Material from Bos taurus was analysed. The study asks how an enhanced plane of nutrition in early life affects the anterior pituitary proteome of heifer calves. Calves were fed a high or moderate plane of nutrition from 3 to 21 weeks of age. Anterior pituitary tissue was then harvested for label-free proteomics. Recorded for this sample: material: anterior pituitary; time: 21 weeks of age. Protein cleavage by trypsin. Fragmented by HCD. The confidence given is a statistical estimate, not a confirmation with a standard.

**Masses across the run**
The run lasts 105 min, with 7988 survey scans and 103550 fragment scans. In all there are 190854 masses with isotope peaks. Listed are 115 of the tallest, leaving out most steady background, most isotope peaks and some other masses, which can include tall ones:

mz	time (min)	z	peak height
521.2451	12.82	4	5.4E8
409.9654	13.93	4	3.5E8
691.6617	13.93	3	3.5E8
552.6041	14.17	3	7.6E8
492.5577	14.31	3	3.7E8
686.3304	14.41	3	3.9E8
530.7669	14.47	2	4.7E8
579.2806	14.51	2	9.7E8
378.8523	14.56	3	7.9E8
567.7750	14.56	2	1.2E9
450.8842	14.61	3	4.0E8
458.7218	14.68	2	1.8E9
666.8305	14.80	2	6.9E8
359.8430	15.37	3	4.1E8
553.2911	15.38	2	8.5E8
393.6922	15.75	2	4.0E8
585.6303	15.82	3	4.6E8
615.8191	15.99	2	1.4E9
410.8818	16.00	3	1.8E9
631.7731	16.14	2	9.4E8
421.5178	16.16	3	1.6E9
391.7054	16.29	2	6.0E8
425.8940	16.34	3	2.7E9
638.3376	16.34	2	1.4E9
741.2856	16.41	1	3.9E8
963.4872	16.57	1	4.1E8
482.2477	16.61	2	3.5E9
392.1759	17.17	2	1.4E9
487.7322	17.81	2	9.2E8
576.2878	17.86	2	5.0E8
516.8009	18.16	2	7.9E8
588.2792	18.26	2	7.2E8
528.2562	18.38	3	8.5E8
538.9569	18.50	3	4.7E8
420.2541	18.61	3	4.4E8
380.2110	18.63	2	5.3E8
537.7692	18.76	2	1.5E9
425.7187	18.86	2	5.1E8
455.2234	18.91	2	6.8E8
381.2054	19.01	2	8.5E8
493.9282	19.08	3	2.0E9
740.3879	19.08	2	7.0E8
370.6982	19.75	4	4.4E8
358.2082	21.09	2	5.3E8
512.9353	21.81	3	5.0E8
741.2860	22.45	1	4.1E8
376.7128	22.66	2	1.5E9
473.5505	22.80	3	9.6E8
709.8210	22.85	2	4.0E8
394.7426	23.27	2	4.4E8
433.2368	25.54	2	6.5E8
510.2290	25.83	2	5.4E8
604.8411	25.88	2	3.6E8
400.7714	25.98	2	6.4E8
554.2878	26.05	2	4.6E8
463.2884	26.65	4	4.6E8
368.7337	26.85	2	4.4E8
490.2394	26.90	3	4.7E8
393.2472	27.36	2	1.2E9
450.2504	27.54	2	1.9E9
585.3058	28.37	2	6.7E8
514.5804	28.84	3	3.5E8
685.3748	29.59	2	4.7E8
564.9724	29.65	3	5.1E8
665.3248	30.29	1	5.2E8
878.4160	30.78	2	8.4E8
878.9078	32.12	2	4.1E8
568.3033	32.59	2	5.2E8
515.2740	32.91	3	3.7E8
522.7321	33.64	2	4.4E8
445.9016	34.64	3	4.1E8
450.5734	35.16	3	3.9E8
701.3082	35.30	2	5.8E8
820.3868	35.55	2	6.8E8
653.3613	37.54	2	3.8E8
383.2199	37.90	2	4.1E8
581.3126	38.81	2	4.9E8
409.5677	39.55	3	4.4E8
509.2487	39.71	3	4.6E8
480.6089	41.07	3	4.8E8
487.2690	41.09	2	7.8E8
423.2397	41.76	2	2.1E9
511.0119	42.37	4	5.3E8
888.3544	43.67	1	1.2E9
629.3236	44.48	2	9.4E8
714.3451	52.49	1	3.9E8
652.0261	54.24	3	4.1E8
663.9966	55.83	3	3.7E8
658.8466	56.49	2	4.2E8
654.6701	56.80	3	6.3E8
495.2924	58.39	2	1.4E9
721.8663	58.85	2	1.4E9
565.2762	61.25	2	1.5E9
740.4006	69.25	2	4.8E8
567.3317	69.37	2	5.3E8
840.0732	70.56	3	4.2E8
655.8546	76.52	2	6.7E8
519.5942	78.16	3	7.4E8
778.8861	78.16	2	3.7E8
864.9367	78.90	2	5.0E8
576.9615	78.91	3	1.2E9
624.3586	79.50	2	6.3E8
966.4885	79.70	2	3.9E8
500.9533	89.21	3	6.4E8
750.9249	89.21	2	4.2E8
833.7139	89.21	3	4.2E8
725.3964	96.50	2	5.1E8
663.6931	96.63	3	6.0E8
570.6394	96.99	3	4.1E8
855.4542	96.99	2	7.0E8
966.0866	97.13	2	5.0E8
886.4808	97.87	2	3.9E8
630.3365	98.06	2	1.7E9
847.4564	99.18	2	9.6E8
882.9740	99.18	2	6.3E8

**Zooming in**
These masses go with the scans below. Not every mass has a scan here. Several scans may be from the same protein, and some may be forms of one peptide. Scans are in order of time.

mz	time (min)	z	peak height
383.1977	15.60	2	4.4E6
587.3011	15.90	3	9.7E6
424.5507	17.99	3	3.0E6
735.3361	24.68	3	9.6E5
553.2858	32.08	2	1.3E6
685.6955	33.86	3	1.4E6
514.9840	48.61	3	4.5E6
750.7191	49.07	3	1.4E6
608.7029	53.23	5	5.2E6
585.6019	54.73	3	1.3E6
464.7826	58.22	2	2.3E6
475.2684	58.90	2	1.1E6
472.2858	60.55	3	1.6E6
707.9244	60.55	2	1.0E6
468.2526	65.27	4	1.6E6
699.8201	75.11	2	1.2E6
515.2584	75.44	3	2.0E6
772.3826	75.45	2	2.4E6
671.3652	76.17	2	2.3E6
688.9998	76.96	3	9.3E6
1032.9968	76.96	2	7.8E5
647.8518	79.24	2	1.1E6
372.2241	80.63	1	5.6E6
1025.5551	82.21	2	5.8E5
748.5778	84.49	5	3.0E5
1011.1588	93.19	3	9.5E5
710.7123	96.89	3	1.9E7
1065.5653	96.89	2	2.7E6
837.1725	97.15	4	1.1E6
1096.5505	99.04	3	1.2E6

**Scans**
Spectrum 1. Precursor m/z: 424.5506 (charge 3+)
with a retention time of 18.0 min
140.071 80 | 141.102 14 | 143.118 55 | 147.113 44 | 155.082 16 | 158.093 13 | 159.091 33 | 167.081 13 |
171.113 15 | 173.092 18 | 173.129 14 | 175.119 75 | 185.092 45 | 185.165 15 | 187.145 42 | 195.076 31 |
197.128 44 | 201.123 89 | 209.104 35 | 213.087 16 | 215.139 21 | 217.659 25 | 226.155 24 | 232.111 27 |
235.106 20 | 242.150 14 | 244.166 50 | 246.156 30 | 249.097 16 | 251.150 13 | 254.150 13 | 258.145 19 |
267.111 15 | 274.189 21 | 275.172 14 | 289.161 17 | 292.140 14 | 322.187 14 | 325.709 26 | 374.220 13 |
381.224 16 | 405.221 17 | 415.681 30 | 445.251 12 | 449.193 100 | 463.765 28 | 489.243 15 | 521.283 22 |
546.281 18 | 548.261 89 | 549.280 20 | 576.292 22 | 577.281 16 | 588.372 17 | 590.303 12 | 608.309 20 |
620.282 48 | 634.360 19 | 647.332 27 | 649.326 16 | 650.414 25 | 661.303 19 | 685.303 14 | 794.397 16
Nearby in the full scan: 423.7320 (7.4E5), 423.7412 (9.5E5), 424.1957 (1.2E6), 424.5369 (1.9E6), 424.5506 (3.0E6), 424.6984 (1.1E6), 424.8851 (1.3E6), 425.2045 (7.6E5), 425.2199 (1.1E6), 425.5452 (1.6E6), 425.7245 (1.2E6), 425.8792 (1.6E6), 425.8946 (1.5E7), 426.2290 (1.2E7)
Sequences that fit:
* ETDFEHRIPK - confident
From: ATP-dependent 6-phosphofructokinase (PFKP, E1BCW3)
Matched peaks: 147.113 (y1) | 213.087 (b2-H2O) | 226.155 (y2-H2O) | 244.166 (y2) | 325.709 (y5^2+) | 381.224 (y6-H2O^2+) | 449.193 (b7-H2O^2+) | 463.765 (y7^2+) | 521.283 (y8^2+) | 650.414 (y5)

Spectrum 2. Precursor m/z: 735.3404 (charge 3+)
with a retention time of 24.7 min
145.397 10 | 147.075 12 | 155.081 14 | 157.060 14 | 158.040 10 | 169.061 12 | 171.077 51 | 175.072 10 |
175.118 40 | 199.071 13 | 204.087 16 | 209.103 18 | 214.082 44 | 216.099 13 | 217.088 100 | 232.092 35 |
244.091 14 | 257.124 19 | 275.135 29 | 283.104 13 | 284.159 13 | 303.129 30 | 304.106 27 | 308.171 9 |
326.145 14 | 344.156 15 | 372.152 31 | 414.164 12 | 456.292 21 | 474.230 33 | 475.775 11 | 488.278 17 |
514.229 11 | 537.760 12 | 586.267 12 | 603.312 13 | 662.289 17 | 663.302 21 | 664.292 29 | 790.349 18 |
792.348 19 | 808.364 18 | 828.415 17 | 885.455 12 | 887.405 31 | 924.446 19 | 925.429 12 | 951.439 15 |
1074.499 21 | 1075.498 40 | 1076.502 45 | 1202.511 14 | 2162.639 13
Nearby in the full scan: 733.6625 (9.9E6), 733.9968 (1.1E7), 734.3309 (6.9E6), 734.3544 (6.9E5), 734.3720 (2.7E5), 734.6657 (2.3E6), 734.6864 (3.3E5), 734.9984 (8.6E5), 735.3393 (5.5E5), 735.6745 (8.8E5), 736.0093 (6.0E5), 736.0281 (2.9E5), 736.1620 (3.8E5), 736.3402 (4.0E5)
Sequences that fit:
* SSGAQSASLGRPEEEDDELAR - fairly confident
From: Oxygen-dependent coproporphyrinogen-III oxidase, mitochondrial (CPOX, E1BKY9)
Matched peaks: 147.075 (a2) | 157.060 (b2-H2O) | 175.072 (b2) | 175.118 (y1) | 214.082 (b3-H2O) | 216.099 (int SGA) | 232.092 (b3) | 257.124 (int GAQ) | 275.135 (a4) | 303.129 (b4) | 344.156 (int SGAQ) | 414.164 (b5-NH3) | 488.278 (y4) | 603.312 (y5) | 792.348 (b16-H2O^2+) | 887.405 (y16^2+) | 951.439 (y17^2+) | 1202.511 (y10)

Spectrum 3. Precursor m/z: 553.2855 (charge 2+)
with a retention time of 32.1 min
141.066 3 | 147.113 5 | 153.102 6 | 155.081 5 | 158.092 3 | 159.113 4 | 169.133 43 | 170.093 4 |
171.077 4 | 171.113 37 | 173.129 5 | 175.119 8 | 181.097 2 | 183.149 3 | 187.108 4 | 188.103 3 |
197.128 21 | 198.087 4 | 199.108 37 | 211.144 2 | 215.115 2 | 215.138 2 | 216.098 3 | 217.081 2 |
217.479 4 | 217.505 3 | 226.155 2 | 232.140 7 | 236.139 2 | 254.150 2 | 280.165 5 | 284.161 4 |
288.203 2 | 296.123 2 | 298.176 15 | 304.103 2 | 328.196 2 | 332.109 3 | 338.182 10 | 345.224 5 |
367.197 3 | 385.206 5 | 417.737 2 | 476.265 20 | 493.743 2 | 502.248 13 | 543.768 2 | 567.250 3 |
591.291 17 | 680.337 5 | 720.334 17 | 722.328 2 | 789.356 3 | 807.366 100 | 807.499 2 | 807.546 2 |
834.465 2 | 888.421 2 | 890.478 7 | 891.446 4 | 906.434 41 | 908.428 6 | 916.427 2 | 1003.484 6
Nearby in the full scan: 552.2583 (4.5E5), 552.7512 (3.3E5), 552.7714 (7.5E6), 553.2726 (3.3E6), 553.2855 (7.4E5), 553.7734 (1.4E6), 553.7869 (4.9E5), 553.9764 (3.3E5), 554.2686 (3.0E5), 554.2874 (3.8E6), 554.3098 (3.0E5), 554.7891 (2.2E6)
Sequences that fit:
* QSPLLNDYR - fairly confident
From: Retrotransposon Gag-like protein 8 (RTL8A, Q1JQ94)
Matched peaks: 158.092 (y1-NH3) | 175.119 (y1) | 188.103 (a2) | 198.087 (b2-H2O) | 216.098 (b2) | 296.123 (b3-NH3) | 338.182 (y2) | 567.250 (y4) | 680.337 (y5) | 890.478 (y7)
Apparently also in the isolation window: TPVSEDMLGR (2+, m/z 552.77): 199.108 (b2) | 232.140 (y2) | 298.176 (b3) | 345.224 (y3) | 385.206 (b4) | 476.265 (y4) | 591.291 (y5) | 720.334 (y6) | 807.366 (y7) | 906.434 (y8) | 1003.484 (y9)

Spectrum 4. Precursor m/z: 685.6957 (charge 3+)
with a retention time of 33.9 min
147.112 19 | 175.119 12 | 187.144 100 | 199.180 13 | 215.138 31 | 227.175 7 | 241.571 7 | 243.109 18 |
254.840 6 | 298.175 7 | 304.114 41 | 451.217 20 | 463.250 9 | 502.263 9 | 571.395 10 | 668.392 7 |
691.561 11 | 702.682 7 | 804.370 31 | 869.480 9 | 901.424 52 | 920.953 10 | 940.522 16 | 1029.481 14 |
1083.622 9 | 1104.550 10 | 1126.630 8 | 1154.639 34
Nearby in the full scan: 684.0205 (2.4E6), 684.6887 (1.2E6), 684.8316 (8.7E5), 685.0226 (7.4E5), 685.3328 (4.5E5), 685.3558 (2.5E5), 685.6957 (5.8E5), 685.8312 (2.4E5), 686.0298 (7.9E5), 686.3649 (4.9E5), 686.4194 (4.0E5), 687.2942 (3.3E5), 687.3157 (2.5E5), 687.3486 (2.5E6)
Sequences that fit:
* TLTISRPASVGAPPEDSSAAK - fairly confident
From: Paralemmin 2 (PALM2, F1N1T3)
Matched peaks: 147.112 (y1) | 187.144 (a2) | 215.138 (b2) | 298.175 (b3-H2O) | 451.217 (y9^2+) | 463.250 (y5) | 804.370 (y8) | 901.424 (y9) | 1029.481 (y11) | 1083.622 (b11) | 1154.639 (b12)

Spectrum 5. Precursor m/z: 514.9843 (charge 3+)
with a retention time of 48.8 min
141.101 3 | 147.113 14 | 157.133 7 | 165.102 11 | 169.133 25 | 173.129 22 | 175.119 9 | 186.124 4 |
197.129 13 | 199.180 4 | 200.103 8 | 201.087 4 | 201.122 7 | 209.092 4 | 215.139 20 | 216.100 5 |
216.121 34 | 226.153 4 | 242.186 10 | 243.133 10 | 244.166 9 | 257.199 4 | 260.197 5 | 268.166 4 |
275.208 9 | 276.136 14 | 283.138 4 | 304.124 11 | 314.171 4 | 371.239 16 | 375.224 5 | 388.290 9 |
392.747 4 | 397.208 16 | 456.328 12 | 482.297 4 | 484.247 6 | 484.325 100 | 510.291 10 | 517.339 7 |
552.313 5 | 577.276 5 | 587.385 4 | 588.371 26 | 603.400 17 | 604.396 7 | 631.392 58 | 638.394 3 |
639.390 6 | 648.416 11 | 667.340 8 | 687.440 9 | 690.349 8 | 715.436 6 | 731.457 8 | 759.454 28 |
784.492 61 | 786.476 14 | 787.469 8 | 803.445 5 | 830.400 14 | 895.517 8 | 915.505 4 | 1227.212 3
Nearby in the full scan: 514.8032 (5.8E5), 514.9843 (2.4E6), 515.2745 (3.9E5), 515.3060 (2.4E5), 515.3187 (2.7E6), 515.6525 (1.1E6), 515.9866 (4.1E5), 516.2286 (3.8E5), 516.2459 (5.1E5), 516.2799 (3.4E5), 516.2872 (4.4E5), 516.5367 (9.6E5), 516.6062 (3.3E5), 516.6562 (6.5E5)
Sequences that fit:
* RTLLFQPVAELKK - confident
From: ATP-dependent 6-phosphofructokinase (PFKP, E1BCW3)
Matched peaks: 147.113 (y1) | 169.133 (int PV-CO) | 186.124 (b3^2+) | 197.129 (int PV) | 201.087 (int AE) | 215.139 (int TL) | 242.186 (int LK) | 243.133 (int EL) | 257.199 (y2-H2O) | 268.166 (int PVA) | 275.208 (y2) | 276.136 (int FQ) | 314.171 (int AEL) | 371.239 (b3) | 388.290 (y3) | 392.747 (y7^2+) | 397.208 (int PVAE) | 456.328 (a4) | 484.325 (b4) | 510.291 (int PVAEL) | 517.339 (y4) | 588.371 (y5) | 603.400 (a5) | 631.392 (b5) | 687.440 (y6) | 731.457 (a6) | 759.454 (b6) | 784.492 (y7) | 895.517 (y8-NH3)

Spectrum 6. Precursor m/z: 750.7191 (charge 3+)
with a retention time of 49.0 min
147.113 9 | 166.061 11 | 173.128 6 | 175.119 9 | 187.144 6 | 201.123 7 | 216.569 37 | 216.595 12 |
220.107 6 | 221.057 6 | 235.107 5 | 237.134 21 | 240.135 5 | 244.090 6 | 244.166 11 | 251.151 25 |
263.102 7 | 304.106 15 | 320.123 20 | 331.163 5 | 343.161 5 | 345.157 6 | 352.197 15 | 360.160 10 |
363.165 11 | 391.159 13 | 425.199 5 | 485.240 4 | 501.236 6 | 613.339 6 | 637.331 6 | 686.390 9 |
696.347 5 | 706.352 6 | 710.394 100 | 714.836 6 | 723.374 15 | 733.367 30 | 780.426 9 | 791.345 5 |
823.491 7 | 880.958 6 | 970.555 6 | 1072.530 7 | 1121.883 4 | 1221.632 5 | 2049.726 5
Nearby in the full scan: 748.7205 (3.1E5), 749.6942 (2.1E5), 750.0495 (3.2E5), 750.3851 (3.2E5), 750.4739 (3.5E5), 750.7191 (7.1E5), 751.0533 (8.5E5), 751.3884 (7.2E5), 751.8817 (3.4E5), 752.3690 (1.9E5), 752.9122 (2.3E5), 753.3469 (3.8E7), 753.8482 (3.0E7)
Sequences that fit:
* FDGAVTLTHSGGHFIPAAAPQR - confident
From: Esterase OVCA2 (OVCA2, Q3SZ07)
Matched peaks: 175.119 (y1) | 235.107 (a2) | 240.135 (int PAA) | 244.090 (int DGA) | 263.102 (b2) | 320.123 (b3) | 343.161 (int DGAV) | 352.197 (int LTH) | 363.165 (a4) | 391.159 (b4) | 613.339 (y6) | 710.394 (y7) | 723.374 (y14^2+) | 823.491 (y8) | 880.958 (y17^2+) | 970.555 (y9) | 1221.632 (y12)

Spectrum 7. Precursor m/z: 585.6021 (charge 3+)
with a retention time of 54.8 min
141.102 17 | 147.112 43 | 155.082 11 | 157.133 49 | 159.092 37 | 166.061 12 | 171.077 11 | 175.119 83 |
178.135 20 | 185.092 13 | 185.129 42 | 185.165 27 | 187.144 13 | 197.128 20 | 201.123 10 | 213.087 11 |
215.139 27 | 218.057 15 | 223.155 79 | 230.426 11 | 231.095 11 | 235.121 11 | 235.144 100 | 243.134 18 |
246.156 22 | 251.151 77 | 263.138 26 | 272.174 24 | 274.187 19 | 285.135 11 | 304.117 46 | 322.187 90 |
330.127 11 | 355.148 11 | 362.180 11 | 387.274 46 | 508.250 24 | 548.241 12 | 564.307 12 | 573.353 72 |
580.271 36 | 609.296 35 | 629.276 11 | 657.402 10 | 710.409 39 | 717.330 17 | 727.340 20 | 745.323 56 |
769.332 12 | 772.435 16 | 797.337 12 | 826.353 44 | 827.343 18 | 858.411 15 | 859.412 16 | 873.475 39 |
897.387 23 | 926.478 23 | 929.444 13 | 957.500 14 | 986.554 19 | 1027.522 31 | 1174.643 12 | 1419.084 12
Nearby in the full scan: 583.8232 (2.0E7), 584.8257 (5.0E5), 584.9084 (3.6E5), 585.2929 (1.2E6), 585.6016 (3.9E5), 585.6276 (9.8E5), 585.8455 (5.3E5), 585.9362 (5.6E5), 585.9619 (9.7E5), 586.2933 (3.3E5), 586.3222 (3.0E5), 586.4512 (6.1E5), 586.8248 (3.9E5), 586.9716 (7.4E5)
Sequences that fit:
* DGRWTELAGC[+57.0215]TADFR - confident
From: LMAN2 protein (LMAN2, A6QP36)
Matched peaks: 159.092 (imm(W)) | 175.119 (y1) | 322.187 (y2) | 508.250 (y4) | 609.296 (y5) | 717.330 (a6) | 745.323 (b6) | 769.332 (y6) | 826.353 (y7) | 858.411 (b7) | 859.412 (b7 13C) | 897.387 (y8) | 929.444 (b8)
Apparently also in the isolation window: HLEEAFTSEHWLVR (3+, m/z 585.29): 251.151 (b2) | 274.187 (y2) | 387.274 (y3) | 573.353 (y4) | 580.271 (b5) | 710.409 (y5) | 727.340 (b6) | 926.478 (y7)

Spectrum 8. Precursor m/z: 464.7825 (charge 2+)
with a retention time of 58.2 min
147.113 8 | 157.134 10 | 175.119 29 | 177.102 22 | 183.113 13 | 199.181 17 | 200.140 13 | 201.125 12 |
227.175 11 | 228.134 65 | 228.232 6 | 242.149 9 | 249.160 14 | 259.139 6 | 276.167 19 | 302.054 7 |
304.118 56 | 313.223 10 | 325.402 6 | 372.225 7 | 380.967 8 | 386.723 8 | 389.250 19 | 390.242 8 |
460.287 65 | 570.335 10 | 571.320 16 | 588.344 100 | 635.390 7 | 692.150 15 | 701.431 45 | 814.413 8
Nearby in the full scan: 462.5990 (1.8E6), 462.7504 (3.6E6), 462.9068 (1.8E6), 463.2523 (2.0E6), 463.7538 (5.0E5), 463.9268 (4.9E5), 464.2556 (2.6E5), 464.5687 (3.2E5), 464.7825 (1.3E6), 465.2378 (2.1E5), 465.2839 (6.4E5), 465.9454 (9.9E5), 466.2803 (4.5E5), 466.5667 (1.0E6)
Sequences that fit:
* GGLLQALTR - confident
From: Thymopoietin (TMPO, F1MCA8)
Matched peaks: 175.119 (y1) | 199.181 (int LL-CO) | 200.140 (a3) | 227.175 (int LL) | 228.134 (b3) | 242.149 (int LQ) | 259.139 (y2-NH3) | 276.167 (y2) | 372.225 (y3-NH3) | 389.250 (y3) | 460.287 (y4) | 570.335 (y5-H2O) | 571.320 (y5-NH3) | 588.344 (y5) | 635.390 (b7-H2O) | 701.431 (y6)

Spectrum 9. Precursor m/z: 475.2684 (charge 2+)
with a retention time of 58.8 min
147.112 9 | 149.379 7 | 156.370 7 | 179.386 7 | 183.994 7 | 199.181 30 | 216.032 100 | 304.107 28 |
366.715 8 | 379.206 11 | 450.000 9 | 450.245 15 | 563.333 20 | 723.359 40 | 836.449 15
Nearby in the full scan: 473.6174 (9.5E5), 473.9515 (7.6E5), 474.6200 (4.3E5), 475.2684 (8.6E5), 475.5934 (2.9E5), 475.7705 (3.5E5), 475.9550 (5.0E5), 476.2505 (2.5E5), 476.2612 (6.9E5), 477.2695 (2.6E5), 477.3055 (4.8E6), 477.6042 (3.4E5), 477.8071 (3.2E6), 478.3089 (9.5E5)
Sequences that fit:
* ILC[+57.0215]LAGFR - confident
From: Esterase OVCA2 (OVCA2, Q3SZ07)
Matched peaks: 199.181 (a2) | 379.206 (y3) | 450.245 (y4) | 563.333 (y5) | 723.359 (y6) | 836.449 (y7)

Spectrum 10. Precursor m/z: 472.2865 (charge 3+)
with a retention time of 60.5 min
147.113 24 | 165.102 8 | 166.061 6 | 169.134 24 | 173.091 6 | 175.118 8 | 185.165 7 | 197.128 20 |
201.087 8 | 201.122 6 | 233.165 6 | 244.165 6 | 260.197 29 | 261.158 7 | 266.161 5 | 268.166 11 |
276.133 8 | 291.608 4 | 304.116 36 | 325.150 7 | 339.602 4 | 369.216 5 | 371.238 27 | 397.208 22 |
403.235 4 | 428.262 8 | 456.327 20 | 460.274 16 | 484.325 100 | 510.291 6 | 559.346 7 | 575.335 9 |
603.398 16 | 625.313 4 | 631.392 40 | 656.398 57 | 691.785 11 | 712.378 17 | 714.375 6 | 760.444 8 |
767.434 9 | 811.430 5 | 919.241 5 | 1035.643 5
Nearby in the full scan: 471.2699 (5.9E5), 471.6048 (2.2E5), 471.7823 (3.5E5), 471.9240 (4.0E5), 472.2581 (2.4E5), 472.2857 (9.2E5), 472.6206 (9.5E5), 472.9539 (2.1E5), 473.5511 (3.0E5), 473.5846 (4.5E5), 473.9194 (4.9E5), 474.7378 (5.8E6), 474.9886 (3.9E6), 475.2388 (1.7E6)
Against scan 5, the neutral mass is about 128.09 Da lighter. The peaks in common include scan 5's b3, b4, b5 and y1. Shifted by that mass: scan 5's y3 to 260.197 (y2 here), y5 to 460.274 (y4 here), y6 to 559.346 (y5 here), y7 to 656.398 (y6 here).
Sequences that fit:
* RTLLFQPVAELK - confident
From: ATP-dependent 6-phosphofructokinase (PFKP, E1BCW3)
Matched peaks: 147.113 (y1) | 169.134 (int PV-CO) | 173.091 (int AE-CO) | 197.128 (int PV) | 201.087 (int AE) | 233.165 (int LF-CO) | 260.197 (y2) | 261.158 (int LF) | 268.166 (int PVA) | 276.133 (int FQ) | 371.238 (b3) | 397.208 (int PVAE) | 456.327 (a4) | 460.274 (y4) | 484.325 (b4) | 510.291 (int PVAEL) | 559.346 (y5) | 603.398 (a5) | 631.392 (b5) | 656.398 (y6) | 767.434 (y7-NH3)

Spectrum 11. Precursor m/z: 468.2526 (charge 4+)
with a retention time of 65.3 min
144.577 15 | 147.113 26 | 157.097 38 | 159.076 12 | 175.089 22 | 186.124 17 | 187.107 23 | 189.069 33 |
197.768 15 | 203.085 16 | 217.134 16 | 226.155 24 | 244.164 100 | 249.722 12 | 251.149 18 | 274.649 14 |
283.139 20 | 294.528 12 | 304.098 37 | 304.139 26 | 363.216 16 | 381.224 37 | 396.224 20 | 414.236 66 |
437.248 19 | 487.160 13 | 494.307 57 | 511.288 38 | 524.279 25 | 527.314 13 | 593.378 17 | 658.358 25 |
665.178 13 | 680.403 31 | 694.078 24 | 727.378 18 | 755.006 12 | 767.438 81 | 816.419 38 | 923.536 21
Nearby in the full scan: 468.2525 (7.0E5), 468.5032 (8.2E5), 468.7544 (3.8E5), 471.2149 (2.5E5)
Sequences that fit:
* DGKLPFSAMGVSSVIHPK - confident
From: Oxygen-dependent coproporphyrinogen-III oxidase, mitochondrial (CPOX, E1BKY9)
Matched peaks: 147.113 (y1) | 157.097 (int GV) | 159.076 (int SA) | 175.089 (int AM-CO) | 186.124 (int GK) | 187.107 (int VS) | 189.069 (int MG) | 203.085 (int AM) | 226.155 (y2-H2O) | 244.164 (y2) | 251.149 (int IH) | 283.139 (b3-H2O) | 363.216 (y3-H2O) | 381.224 (y3) | 396.224 (b4-H2O) | 414.236 (b4) | 437.248 (int SVIH) | 494.307 (y4) | 511.288 (b5) | 593.378 (y5) | 658.358 (b6) | 680.403 (y6) | 727.378 (b7-H2O) | 767.438 (y7) | 816.419 (b8) | 923.536 (y9)

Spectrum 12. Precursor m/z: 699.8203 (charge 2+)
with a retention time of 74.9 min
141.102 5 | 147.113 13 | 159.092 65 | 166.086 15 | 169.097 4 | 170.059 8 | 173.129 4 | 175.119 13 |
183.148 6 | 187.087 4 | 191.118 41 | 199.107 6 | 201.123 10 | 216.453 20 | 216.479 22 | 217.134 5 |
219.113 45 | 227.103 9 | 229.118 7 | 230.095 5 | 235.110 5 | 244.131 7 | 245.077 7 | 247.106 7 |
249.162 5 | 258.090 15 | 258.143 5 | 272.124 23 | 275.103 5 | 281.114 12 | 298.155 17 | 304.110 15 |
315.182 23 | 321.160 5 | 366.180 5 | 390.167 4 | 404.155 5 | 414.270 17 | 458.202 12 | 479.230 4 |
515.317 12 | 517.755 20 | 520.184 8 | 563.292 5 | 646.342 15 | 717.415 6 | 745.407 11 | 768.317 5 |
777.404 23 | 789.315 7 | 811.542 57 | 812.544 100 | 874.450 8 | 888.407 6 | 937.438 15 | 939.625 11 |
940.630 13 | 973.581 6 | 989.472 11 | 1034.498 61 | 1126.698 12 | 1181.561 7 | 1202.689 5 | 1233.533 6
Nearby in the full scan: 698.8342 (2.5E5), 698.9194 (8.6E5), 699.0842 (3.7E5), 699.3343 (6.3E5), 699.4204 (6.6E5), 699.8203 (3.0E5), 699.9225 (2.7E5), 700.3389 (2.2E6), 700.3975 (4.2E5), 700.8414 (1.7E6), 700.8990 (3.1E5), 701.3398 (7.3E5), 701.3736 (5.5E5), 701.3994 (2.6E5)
Sequences that fit:
* RVFGWVEDEDF - confident
From: Retrotransposon Gag-like protein 8 (RTL8A, Q1JQ94)
Matched peaks: 159.092 (imm(W)) | 166.086 (y1) | 281.114 (y2) | 646.342 (b5) | 717.415 (a6) | 745.407 (b6) | 874.450 (b7) | 989.472 (b8) | 1233.533 (b10)
Apparently also in the isolation window: AFFPC[+57.0215]FDTPAVK (2+, m/z 700.34): 147.113 (y1) | 219.113 (b2) | 366.180 (b3) | 414.270 (y4) | 515.317 (y5) | 777.404 (y7) | 937.438 (y8) | 1181.561 (y10)

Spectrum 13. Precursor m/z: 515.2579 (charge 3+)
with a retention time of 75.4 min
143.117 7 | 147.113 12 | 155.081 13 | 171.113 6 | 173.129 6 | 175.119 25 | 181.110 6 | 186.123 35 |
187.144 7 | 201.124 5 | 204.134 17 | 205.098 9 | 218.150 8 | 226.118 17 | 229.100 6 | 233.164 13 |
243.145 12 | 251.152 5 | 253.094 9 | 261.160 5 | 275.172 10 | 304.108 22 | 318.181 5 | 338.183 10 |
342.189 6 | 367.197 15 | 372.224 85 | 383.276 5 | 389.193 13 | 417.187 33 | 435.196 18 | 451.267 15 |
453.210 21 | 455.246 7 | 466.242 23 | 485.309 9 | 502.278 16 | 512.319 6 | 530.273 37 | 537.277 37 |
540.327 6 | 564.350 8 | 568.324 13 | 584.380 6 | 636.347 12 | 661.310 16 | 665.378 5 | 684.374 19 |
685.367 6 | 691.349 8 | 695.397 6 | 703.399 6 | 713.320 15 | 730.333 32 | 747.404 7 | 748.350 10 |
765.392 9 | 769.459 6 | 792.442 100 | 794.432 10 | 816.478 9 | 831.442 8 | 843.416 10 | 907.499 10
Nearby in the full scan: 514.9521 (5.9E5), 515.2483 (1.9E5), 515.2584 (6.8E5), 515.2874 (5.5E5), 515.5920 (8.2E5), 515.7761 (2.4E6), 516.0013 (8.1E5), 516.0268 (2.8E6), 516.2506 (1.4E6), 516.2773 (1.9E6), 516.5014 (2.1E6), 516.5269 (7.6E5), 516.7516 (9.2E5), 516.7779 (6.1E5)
Sequences that fit:
* HDISPYFGLFYGK - confident
From: a variant or close relative of SCARB2 protein (SCARB2, A6QQP4)
Matched peaks: 147.113 (y1) | 186.123 (y2-H2O) | 204.134 (y2) | 253.094 (b2) | 338.183 (a3) | 367.197 (y3) | 435.196 (b4-H2O) | 453.210 (b4) | 684.374 (y6) | 713.320 (b6) | 831.442 (y7)
Apparently also in the isolation window: LGFHLPLEVAYQR (3+, m/z 514.95): 171.113 (b2) | 175.119 (y1) | 318.181 (b3) | 466.242 (y3) | 537.277 (y4) | 568.324 (b5) | 636.347 (y5) | 665.378 (b6) | 765.392 (y6) | 907.499 (b8)

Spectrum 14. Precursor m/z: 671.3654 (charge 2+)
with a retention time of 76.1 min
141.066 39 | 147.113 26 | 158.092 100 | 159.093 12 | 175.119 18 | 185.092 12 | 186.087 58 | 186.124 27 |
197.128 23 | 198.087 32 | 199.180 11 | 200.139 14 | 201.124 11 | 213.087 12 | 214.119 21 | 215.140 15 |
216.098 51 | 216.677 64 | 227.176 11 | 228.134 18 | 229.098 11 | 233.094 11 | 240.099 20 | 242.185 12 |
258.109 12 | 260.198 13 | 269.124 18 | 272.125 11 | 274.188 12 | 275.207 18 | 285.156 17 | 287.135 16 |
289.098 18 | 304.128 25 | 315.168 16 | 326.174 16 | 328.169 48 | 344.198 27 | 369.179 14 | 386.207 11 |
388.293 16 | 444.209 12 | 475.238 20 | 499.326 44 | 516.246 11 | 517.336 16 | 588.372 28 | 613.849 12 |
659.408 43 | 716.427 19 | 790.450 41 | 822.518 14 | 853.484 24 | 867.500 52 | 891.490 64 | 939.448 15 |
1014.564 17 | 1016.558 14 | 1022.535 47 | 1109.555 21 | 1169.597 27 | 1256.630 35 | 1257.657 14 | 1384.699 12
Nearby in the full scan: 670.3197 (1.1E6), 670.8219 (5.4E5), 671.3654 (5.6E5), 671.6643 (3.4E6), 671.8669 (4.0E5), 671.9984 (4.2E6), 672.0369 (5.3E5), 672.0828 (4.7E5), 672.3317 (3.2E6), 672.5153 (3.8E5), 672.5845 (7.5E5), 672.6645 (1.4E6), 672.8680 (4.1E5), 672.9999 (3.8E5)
Sequences that fit:
* MPVFPGVDPAALK - fairly confident
From: KIAA1671 (KIAA1671, E1BC55)
Matched peaks: 147.113 (y1) | 229.098 (b2) | 242.185 (y2-H2O) | 260.198 (y2) | 328.169 (b3) | 475.238 (b4) | 499.326 (y5) | 867.500 (y9) | 1014.564 (y10)

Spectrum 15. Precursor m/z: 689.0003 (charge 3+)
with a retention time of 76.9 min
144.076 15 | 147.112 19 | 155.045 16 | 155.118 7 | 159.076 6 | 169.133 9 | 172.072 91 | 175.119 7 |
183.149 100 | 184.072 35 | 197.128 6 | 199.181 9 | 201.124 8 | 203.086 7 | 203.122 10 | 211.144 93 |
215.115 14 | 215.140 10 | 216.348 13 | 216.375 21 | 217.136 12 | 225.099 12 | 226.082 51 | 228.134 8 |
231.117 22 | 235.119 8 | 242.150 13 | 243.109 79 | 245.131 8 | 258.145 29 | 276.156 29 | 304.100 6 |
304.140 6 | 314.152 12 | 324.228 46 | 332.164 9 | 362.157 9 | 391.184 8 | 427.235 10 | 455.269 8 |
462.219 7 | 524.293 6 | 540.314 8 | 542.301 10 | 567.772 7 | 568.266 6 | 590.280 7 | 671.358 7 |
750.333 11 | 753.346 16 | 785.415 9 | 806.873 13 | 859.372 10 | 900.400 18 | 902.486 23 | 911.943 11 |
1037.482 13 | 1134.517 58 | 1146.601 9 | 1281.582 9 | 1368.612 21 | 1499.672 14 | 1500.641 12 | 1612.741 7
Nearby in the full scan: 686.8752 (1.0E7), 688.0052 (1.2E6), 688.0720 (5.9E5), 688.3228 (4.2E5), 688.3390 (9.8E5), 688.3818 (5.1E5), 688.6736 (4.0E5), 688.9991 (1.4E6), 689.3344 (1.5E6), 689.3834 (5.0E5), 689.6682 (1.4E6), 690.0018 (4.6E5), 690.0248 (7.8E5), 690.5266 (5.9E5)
Sequences that fit:
* NGAPIIMSFPHFYQADEK - confident
From: SCARB2 protein (SCARB2, A6QQP4)
Matched peaks: 144.076 (a2) | 147.112 (y1) | 155.045 (b2-NH3) | 172.072 (b2) | 183.149 (int PI-CO) | 211.144 (int PI) | 215.115 (a3) | 217.136 (int IM-CO) | 225.099 (b3-H2O) | 226.082 (b3-NH3) | 235.119 (int PH) | 243.109 (b3) | 245.131 (int IM) | 258.145 (y2-H2O) | 276.156 (y2) | 314.152 (int IMS-H2O) | 324.228 (int PII) | 332.164 (int IMS) | 391.184 (y3) | 455.269 (int PIIM) | 462.219 (y4) | 542.301 (int PIIMS) | 567.772 (y9^2+) | 590.280 (y5) | 750.333 (y12^2+) | 753.346 (y6) | 806.873 (y13^2+) | 900.400 (y7) | 911.943 (y15^2+) | 1037.482 (y8) | 1134.517 (y9) | 1281.582 (y10) | 1368.612 (y11) | 1499.672 (y12) | 1612.741 (y13)

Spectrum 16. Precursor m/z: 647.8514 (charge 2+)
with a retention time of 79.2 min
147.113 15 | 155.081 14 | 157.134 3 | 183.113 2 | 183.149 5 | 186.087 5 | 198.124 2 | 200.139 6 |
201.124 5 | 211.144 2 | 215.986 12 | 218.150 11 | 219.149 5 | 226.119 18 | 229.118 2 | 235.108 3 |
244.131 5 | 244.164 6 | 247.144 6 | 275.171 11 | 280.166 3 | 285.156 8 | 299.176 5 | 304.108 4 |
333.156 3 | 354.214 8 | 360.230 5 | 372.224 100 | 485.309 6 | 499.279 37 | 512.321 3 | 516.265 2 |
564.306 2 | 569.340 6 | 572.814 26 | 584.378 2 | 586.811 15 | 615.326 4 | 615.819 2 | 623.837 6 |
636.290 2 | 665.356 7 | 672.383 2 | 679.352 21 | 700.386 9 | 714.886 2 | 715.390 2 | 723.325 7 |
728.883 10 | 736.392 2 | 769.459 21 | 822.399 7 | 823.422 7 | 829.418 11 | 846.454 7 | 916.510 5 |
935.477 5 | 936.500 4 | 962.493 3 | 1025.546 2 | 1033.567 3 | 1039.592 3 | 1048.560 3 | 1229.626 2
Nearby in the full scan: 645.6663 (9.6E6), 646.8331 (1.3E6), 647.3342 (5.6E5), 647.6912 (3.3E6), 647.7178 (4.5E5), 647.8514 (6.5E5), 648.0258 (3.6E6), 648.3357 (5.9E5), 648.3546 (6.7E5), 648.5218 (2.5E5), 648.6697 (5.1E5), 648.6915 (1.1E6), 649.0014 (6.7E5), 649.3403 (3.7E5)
Sequences that fit:
* FVILVSGFC[+57.0215]PR - fairly confident
From: Esterase OVCA2 (OVCA2, Q3SZ07)
Matched peaks: 219.149 (a2) | 247.144 (b2) | 360.230 (b3) | 636.290 (y5) | 723.325 (y6) | 822.399 (y7) | 935.477 (y8) | 1048.560 (y9)

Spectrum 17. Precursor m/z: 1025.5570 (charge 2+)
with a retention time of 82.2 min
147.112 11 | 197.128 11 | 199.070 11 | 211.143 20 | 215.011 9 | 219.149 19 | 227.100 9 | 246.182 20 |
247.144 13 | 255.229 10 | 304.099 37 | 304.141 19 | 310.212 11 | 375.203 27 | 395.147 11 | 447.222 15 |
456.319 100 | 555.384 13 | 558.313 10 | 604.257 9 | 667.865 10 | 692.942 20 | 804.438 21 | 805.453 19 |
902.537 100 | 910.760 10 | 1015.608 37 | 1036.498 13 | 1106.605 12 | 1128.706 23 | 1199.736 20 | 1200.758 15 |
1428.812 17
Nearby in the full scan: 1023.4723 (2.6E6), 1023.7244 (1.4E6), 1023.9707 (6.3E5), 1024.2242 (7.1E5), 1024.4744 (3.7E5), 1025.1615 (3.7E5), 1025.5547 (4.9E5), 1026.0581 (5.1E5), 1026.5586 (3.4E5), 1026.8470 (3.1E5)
Sequences that fit:
* FVQSC[+57.0215]TQAIIPSYVPLVK - confident
From: Oxygen-dependent coproporphyrinogen-III oxidase, mitochondrial (CPOX, E1BKY9)
Matched peaks: 147.112 (y1) | 197.128 (int VP) | 211.143 (int IP) | 219.149 (a2) | 246.182 (y2) | 247.144 (b2) | 310.212 (int VPL) | 375.203 (b3) | 447.222 (int PSYV) | 456.319 (y4) | 555.384 (y5) | 604.257 (b5-H2O) | 902.537 (y8) | 1015.608 (y9) | 1128.706 (y10) | 1199.736 (y11)

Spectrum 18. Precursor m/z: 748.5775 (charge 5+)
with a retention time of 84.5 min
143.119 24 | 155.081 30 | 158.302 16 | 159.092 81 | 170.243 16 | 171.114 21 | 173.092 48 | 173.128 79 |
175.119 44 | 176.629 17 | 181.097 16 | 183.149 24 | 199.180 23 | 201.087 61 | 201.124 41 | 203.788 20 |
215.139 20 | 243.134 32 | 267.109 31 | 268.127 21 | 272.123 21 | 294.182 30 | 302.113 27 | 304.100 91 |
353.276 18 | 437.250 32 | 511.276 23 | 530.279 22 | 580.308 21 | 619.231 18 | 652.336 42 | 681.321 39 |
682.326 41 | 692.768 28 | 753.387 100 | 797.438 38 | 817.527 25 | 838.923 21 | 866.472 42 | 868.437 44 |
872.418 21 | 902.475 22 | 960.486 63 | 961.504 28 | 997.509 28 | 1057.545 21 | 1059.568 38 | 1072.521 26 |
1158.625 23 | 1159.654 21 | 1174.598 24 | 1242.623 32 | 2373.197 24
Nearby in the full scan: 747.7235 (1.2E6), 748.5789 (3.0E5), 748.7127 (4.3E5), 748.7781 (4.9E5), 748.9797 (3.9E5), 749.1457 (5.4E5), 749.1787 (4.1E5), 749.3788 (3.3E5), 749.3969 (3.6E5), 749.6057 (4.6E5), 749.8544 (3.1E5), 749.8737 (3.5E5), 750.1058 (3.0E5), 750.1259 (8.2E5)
Sequences that fit:
* EHSLIKPYHGIGSSSTLLWDFQGSTMLTSQYVR - fairly confident
From: LMAN2 protein (LMAN2, A6QP36)
Matched peaks: 159.092 (imm(W)) | 175.119 (y1) | 267.109 (b2) | 437.250 (y3) | 580.308 (b5) | 652.336 (y5) | 753.387 (y6) | 838.923 (b16-H2O^2+) | 866.472 (y7) | 997.509 (y8) | 1242.623 (y11)

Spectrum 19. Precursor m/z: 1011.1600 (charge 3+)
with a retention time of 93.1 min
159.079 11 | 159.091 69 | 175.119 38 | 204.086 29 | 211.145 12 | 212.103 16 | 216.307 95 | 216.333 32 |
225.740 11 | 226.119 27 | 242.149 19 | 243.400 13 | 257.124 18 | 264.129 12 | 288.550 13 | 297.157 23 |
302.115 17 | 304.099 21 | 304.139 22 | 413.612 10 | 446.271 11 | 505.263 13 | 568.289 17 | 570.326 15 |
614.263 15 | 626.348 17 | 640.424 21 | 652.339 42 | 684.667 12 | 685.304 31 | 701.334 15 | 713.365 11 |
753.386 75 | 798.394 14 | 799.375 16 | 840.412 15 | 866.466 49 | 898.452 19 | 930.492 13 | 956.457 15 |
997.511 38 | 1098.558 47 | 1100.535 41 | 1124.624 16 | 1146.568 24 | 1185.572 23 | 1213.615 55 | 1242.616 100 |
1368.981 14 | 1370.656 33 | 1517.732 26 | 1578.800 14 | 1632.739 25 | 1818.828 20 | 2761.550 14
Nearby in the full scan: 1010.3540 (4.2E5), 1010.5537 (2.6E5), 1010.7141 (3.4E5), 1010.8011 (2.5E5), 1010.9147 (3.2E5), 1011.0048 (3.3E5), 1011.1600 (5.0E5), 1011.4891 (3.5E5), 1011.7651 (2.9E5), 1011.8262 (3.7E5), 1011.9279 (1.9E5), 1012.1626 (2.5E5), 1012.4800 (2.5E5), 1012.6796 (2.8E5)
Against scan 18, the neutral mass is about 707.39 Da lighter. The peaks in common include that scan's y1, y5, y6, y7, y8 and y11.
Sequences that fit:
* PYHGIGSSSTLLWDFQGSTMLTSQYVR - confident
From: LMAN2 protein (LMAN2, A6QP36)
Matched peaks: 159.091 (imm(W)) | 175.119 (y1) | 302.115 (int WD) | 568.289 (b5) | 652.339 (y5) | 753.386 (y6) | 799.375 (b8) | 866.466 (y7) | 997.511 (y8) | 1098.558 (y9) | 1100.535 (b11) | 1185.572 (y10) | 1213.615 (b12) | 1242.616 (y11) | 1370.656 (y12) | 1517.732 (y13) | 1632.739 (y14) | 1818.828 (y15)

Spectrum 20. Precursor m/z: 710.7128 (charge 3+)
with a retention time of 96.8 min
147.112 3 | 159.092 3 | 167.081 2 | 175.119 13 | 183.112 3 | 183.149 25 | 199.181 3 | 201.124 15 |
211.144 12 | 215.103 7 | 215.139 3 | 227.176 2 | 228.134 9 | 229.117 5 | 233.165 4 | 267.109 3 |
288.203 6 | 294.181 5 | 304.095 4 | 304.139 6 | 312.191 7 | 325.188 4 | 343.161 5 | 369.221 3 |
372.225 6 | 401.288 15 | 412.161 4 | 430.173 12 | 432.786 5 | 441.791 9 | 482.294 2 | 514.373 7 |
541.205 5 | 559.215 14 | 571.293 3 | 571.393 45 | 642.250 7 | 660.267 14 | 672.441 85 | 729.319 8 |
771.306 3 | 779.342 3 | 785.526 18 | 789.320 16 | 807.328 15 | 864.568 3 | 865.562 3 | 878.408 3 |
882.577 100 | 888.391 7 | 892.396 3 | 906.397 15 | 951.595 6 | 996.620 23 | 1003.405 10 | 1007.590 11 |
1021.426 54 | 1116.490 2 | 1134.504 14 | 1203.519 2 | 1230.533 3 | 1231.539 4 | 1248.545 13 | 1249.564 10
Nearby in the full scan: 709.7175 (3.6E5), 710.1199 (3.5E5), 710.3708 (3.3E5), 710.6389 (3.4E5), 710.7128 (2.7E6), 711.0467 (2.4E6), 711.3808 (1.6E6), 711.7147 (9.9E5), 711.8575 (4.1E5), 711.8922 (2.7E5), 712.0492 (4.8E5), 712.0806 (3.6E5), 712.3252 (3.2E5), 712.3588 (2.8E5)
Sequences that fit:
* EYHETFVDINPLTGIILR - confident
From: SCARB2 protein (SCARB2, A6QQP4)
Matched peaks: 175.119 (y1) | 183.149 (int PL-CO) | 199.181 (int II-CO) | 201.124 (int DI-CO) | 211.144 (int PL) | 215.103 (int VD) | 215.139 (int LT) | 227.176 (int II) | 228.134 (int IN) | 229.117 (int DI) | 267.109 (int HE) | 288.203 (y2) | 294.181 (int PLT-H2O) | 312.191 (int PLT) | 325.188 (int INP) | 343.161 (int DIN) | 401.288 (y3) | 412.161 (b3-H2O) | 430.173 (b3) | 432.786 (y8-H2O^2+) | 441.791 (y8^2+) | 482.294 (int PLTGI) | 514.373 (y4) | 541.205 (b4-H2O) | 559.215 (b4) | 571.393 (y5) | 642.250 (b5-H2O) | 660.267 (b5) | 672.441 (y6) | 785.526 (y7) | 789.320 (b6-H2O) | 807.328 (b6) | 864.568 (y8-H2O) | 865.562 (y8-NH3) | 878.408 (a7) | 882.577 (y8) | 888.391 (b7-H2O) | 906.397 (b7) | 996.620 (y9) | 1003.405 (b8-H2O) | 1021.426 (b8) | 1116.490 (b9-H2O) | 1134.504 (b9) | 1230.533 (b10-H2O) | 1231.539 (b10-NH3) | 1248.545 (b10)

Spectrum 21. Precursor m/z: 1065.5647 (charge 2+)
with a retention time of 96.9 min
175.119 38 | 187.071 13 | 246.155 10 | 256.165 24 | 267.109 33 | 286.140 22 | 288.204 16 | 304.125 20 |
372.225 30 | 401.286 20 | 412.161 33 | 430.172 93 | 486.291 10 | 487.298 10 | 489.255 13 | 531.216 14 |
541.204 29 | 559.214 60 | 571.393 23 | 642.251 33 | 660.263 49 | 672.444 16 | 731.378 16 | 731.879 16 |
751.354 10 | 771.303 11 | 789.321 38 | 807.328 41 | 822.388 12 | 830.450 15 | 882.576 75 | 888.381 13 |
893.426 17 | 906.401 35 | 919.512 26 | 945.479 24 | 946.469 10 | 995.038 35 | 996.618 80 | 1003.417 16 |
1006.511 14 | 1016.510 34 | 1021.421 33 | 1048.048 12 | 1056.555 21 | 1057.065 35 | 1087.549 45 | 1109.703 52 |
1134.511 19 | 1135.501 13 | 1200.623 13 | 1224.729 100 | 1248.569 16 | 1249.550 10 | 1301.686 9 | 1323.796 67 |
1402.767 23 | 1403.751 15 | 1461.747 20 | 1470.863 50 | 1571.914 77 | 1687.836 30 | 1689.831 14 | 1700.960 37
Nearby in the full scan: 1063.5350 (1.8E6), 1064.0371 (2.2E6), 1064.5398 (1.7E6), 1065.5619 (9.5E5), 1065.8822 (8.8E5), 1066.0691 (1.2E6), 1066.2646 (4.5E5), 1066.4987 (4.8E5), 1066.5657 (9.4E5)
The same neutral mass as scan 20, in a different charge state and at about the same time. Recurring here: that scan's b9, y1, y2, y3, y5, y6, y8 and y9.
Sequences that fit:
* EYHETFVDINPLTGIILR - confident
From: SCARB2 protein (SCARB2, A6QQP4)
Matched peaks: 175.119 (y1) | 267.109 (int HE) | 288.204 (y2) | 401.286 (y3) | 412.161 (b3-H2O) | 430.172 (b3) | 531.216 (a4) | 541.204 (b4-H2O) | 559.214 (b4) | 571.393 (y5) | 642.251 (b5-H2O) | 660.263 (b5) | 672.444 (y6) | 789.321 (b6-H2O) | 807.328 (b6) | 882.576 (y8) | 888.381 (b7-H2O) | 906.401 (b7) | 919.512 (y16^2+) | 996.618 (y9) | 1003.417 (b8-H2O) | 1021.421 (b8) | 1056.555 (precursor-H2O^2+) | 1057.065 (precursor-H2O^2+ 13C) | 1109.703 (y10) | 1134.511 (b9) | 1224.729 (y11) | 1323.796 (y12) | 1470.863 (y13) | 1571.914 (y14) | 1700.960 (y15)

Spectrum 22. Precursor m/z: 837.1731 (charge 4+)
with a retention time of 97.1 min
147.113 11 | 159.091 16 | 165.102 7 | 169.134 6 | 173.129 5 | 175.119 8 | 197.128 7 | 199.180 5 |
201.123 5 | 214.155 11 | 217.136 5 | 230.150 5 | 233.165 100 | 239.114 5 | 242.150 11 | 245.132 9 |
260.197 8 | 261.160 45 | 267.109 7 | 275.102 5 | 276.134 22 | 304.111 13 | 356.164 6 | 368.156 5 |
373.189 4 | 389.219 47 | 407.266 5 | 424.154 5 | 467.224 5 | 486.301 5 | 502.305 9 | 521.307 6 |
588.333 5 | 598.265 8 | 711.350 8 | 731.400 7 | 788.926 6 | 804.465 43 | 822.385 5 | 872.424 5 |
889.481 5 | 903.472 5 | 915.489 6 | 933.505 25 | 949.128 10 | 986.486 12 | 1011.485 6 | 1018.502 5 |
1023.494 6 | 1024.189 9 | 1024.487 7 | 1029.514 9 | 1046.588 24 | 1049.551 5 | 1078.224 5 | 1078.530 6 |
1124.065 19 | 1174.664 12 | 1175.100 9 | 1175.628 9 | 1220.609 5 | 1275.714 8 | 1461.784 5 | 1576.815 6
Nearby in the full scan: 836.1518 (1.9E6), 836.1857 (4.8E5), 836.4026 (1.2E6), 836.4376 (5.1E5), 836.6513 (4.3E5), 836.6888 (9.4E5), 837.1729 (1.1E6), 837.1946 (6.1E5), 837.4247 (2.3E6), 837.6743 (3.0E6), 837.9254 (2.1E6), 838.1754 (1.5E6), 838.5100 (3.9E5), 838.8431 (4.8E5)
Sequences that fit:
* LFQLMVEHTPDEESIDWTKIEPSVNFLK - confident
From: LMAN2 protein (LMAN2, A6QP36)
Matched peaks: 147.113 (y1) | 159.091 (imm(W)) | 173.129 (int SI-CO) | 201.123 (int SI) | 214.155 (int QL-CO) | 217.136 (int LM-CO) | 230.150 (int TK) | 233.165 (a2) | 239.114 (int HT) | 242.150 (int QL) | 245.132 (int LM) | 260.197 (y2) | 261.160 (b2) | 267.109 (int EH) | 276.134 (int FQ) | 368.156 (int EHT) | 373.189 (int QLM) | 389.219 (b3) | 407.266 (y3) | 467.224 (int VEHT) | 502.305 (b4) | 521.307 (y4) | 731.400 (y12^2+) | 788.926 (y13^2+) | 804.465 (y7) | 915.489 (y8-H2O) | 933.505 (y8) | 986.486 (y25^3+) | 1029.514 (b26^3+) | 1046.588 (y9) | 1124.065 (y19^2+) | 1174.664 (y10) | 1275.714 (y11) | 1461.784 (y12) | 1576.815 (y13)

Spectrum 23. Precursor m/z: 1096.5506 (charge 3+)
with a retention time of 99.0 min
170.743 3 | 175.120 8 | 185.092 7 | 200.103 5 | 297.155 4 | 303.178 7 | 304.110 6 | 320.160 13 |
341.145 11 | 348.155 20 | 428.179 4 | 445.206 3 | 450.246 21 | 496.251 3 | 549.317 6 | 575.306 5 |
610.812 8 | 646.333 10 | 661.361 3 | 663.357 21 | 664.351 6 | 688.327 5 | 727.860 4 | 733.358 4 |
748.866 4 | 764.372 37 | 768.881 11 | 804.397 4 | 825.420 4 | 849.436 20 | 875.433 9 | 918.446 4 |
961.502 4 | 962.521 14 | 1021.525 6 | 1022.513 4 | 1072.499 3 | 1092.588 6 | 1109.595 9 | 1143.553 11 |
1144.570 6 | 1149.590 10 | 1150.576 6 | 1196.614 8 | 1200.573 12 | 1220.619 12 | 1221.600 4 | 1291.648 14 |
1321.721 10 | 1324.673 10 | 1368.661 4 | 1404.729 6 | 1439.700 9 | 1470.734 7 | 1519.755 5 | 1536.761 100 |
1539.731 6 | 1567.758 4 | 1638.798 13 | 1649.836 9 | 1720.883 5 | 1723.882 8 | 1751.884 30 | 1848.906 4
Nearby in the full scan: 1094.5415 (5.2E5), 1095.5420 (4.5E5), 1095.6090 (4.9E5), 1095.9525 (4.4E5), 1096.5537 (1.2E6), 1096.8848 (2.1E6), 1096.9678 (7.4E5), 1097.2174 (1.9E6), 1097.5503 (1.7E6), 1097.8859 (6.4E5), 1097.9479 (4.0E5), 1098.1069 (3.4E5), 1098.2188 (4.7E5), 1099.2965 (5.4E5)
Sequences that fit:
* [+42.0106]-AAYPYRPGPGAGPAAGAALPDQSFLWNVFQR - confident
From: Programmed cell death protein 6 (PDCD6, A0AAA9T4F5)
Matched peaks: 175.120 (y1) | 185.092 (b2) | 200.103 (int AAG) | 297.155 (int AGPA) | 303.178 (y2) | 320.160 (a3) | 341.145 (int PDQ) | 348.155 (b3) | 428.179 (int PDQS) | 445.206 (b4) | 450.246 (y3) | 549.317 (y4) | 646.333 (y5-NH3) | 663.357 (y5) | 688.327 (int PDQSFL) | 748.866 (b16^2+) | 764.372 (b6) | 768.881 (y12^2+) | 825.420 (y13^2+) | 849.436 (y6) | 918.446 (b8) | 962.521 (y7) | 1109.595 (y8) | 1143.553 (b11) | 1196.614 (y9) | 1200.573 (b12) | 1324.673 (y10) | 1368.661 (b14) | 1439.700 (b15) | 1470.734 (y28^2+) | 1519.755 (y12-NH3) | 1536.761 (y12) | 1567.758 (b17) | 1638.798 (b18) | 1649.836 (y13) | 1720.883 (y14) | 1723.882 (a19) | 1751.884 (b19) | 1848.906 (b20)

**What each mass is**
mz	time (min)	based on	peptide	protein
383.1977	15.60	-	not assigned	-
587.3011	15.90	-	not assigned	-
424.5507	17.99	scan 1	ETDFEHRIPK	PFKP
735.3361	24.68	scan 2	SSGAQSASLGRPEEEDDELAR	CPOX
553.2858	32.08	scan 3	QSPLLNDYR	RTL8A
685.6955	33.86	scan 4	TLTISRPASVGAPPEDSSAAK	PALM2
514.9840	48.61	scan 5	RTLLFQPVAELKK	PFKP
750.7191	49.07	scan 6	FDGAVTLTHSGGHFIPAAAPQR	OVCA2
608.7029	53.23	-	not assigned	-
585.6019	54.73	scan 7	DGRWTELAGC[+57.0215]TADFR	LMAN2
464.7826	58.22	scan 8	GGLLQALTR	TMPO
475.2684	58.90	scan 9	ILC[+57.0215]LAGFR	OVCA2
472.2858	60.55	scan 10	RTLLFQPVAELK	PFKP
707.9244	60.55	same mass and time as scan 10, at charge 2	RTLLFQPVAELK	PFKP
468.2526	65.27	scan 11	DGKLPFSAMGVSSVIHPK	CPOX
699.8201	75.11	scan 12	RVFGWVEDEDF	RTL8A
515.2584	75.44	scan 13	HDISPYFGLFYGK	a variant or close relative of SCARB2
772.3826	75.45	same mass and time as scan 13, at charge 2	HDISPYFGLFYGK	a variant or close relative of SCARB2
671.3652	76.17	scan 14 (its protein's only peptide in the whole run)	MPVFPGVDPAALK	KIAA1671 (E1BC55) (rests on one peptide)
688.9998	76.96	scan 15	NGAPIIMSFPHFYQADEK	SCARB2
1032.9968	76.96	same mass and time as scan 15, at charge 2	NGAPIIMSFPHFYQADEK	SCARB2
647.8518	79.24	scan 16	FVILVSGFC[+57.0215]PR	OVCA2
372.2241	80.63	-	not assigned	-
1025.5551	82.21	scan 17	FVQSC[+57.0215]TQAIIPSYVPLVK	CPOX
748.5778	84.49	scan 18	EHSLIKPYHGIGSSSTLLWDFQGSTMLTSQYVR	LMAN2
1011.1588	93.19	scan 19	PYHGIGSSSTLLWDFQGSTMLTSQYVR	LMAN2
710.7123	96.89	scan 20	EYHETFVDINPLTGIILR	SCARB2
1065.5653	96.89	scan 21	EYHETFVDINPLTGIILR	SCARB2
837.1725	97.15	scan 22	LFQLMVEHTPDEESIDWTKIEPSVNFLK	LMAN2
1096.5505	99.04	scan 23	[+42.0106]-AAYPYRPGPGAGPAAGAALPDQSFLWNVFQR	PDCD6

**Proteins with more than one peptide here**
- Scans 1, 5 and 10: 3 peptides of ATP-dependent 6-phosphofructokinase (PFKP, E1BCW3). These scans cover residues 844-866 of its 909 residues.
- Scans 2, 11 and 17: 3 peptides of Oxygen-dependent coproporphyrinogen-III oxidase, mitochondrial (CPOX, E1BKY9). These scans cover residues 100-120, 228-245 and 348-365 of its 449 residues.
- Scans 3 and 12: 2 peptides of Retrotransposon Gag-like protein 8 (RTL8A, Q1JQ94). These scans cover residues 87-95 and 103-113 of its 113 residues.
- Scans 6, 9 and 16: 3 peptides of Esterase OVCA2 (OVCA2, Q3SZ07). These scans cover residues 9-16, 144-154 and 194-215 of its 227 residues.
- Scans 7, 18, 19 and 22: 4 peptides of LMAN2 protein (LMAN2, A6QP36). These scans cover residues 60-92, 196-210 and 276-303 of its 359 residues.
- Scans 13, 15, 20 and 21: 3 peptides of SCARB2 protein (SCARB2, A6QQP4) or of its close relatives.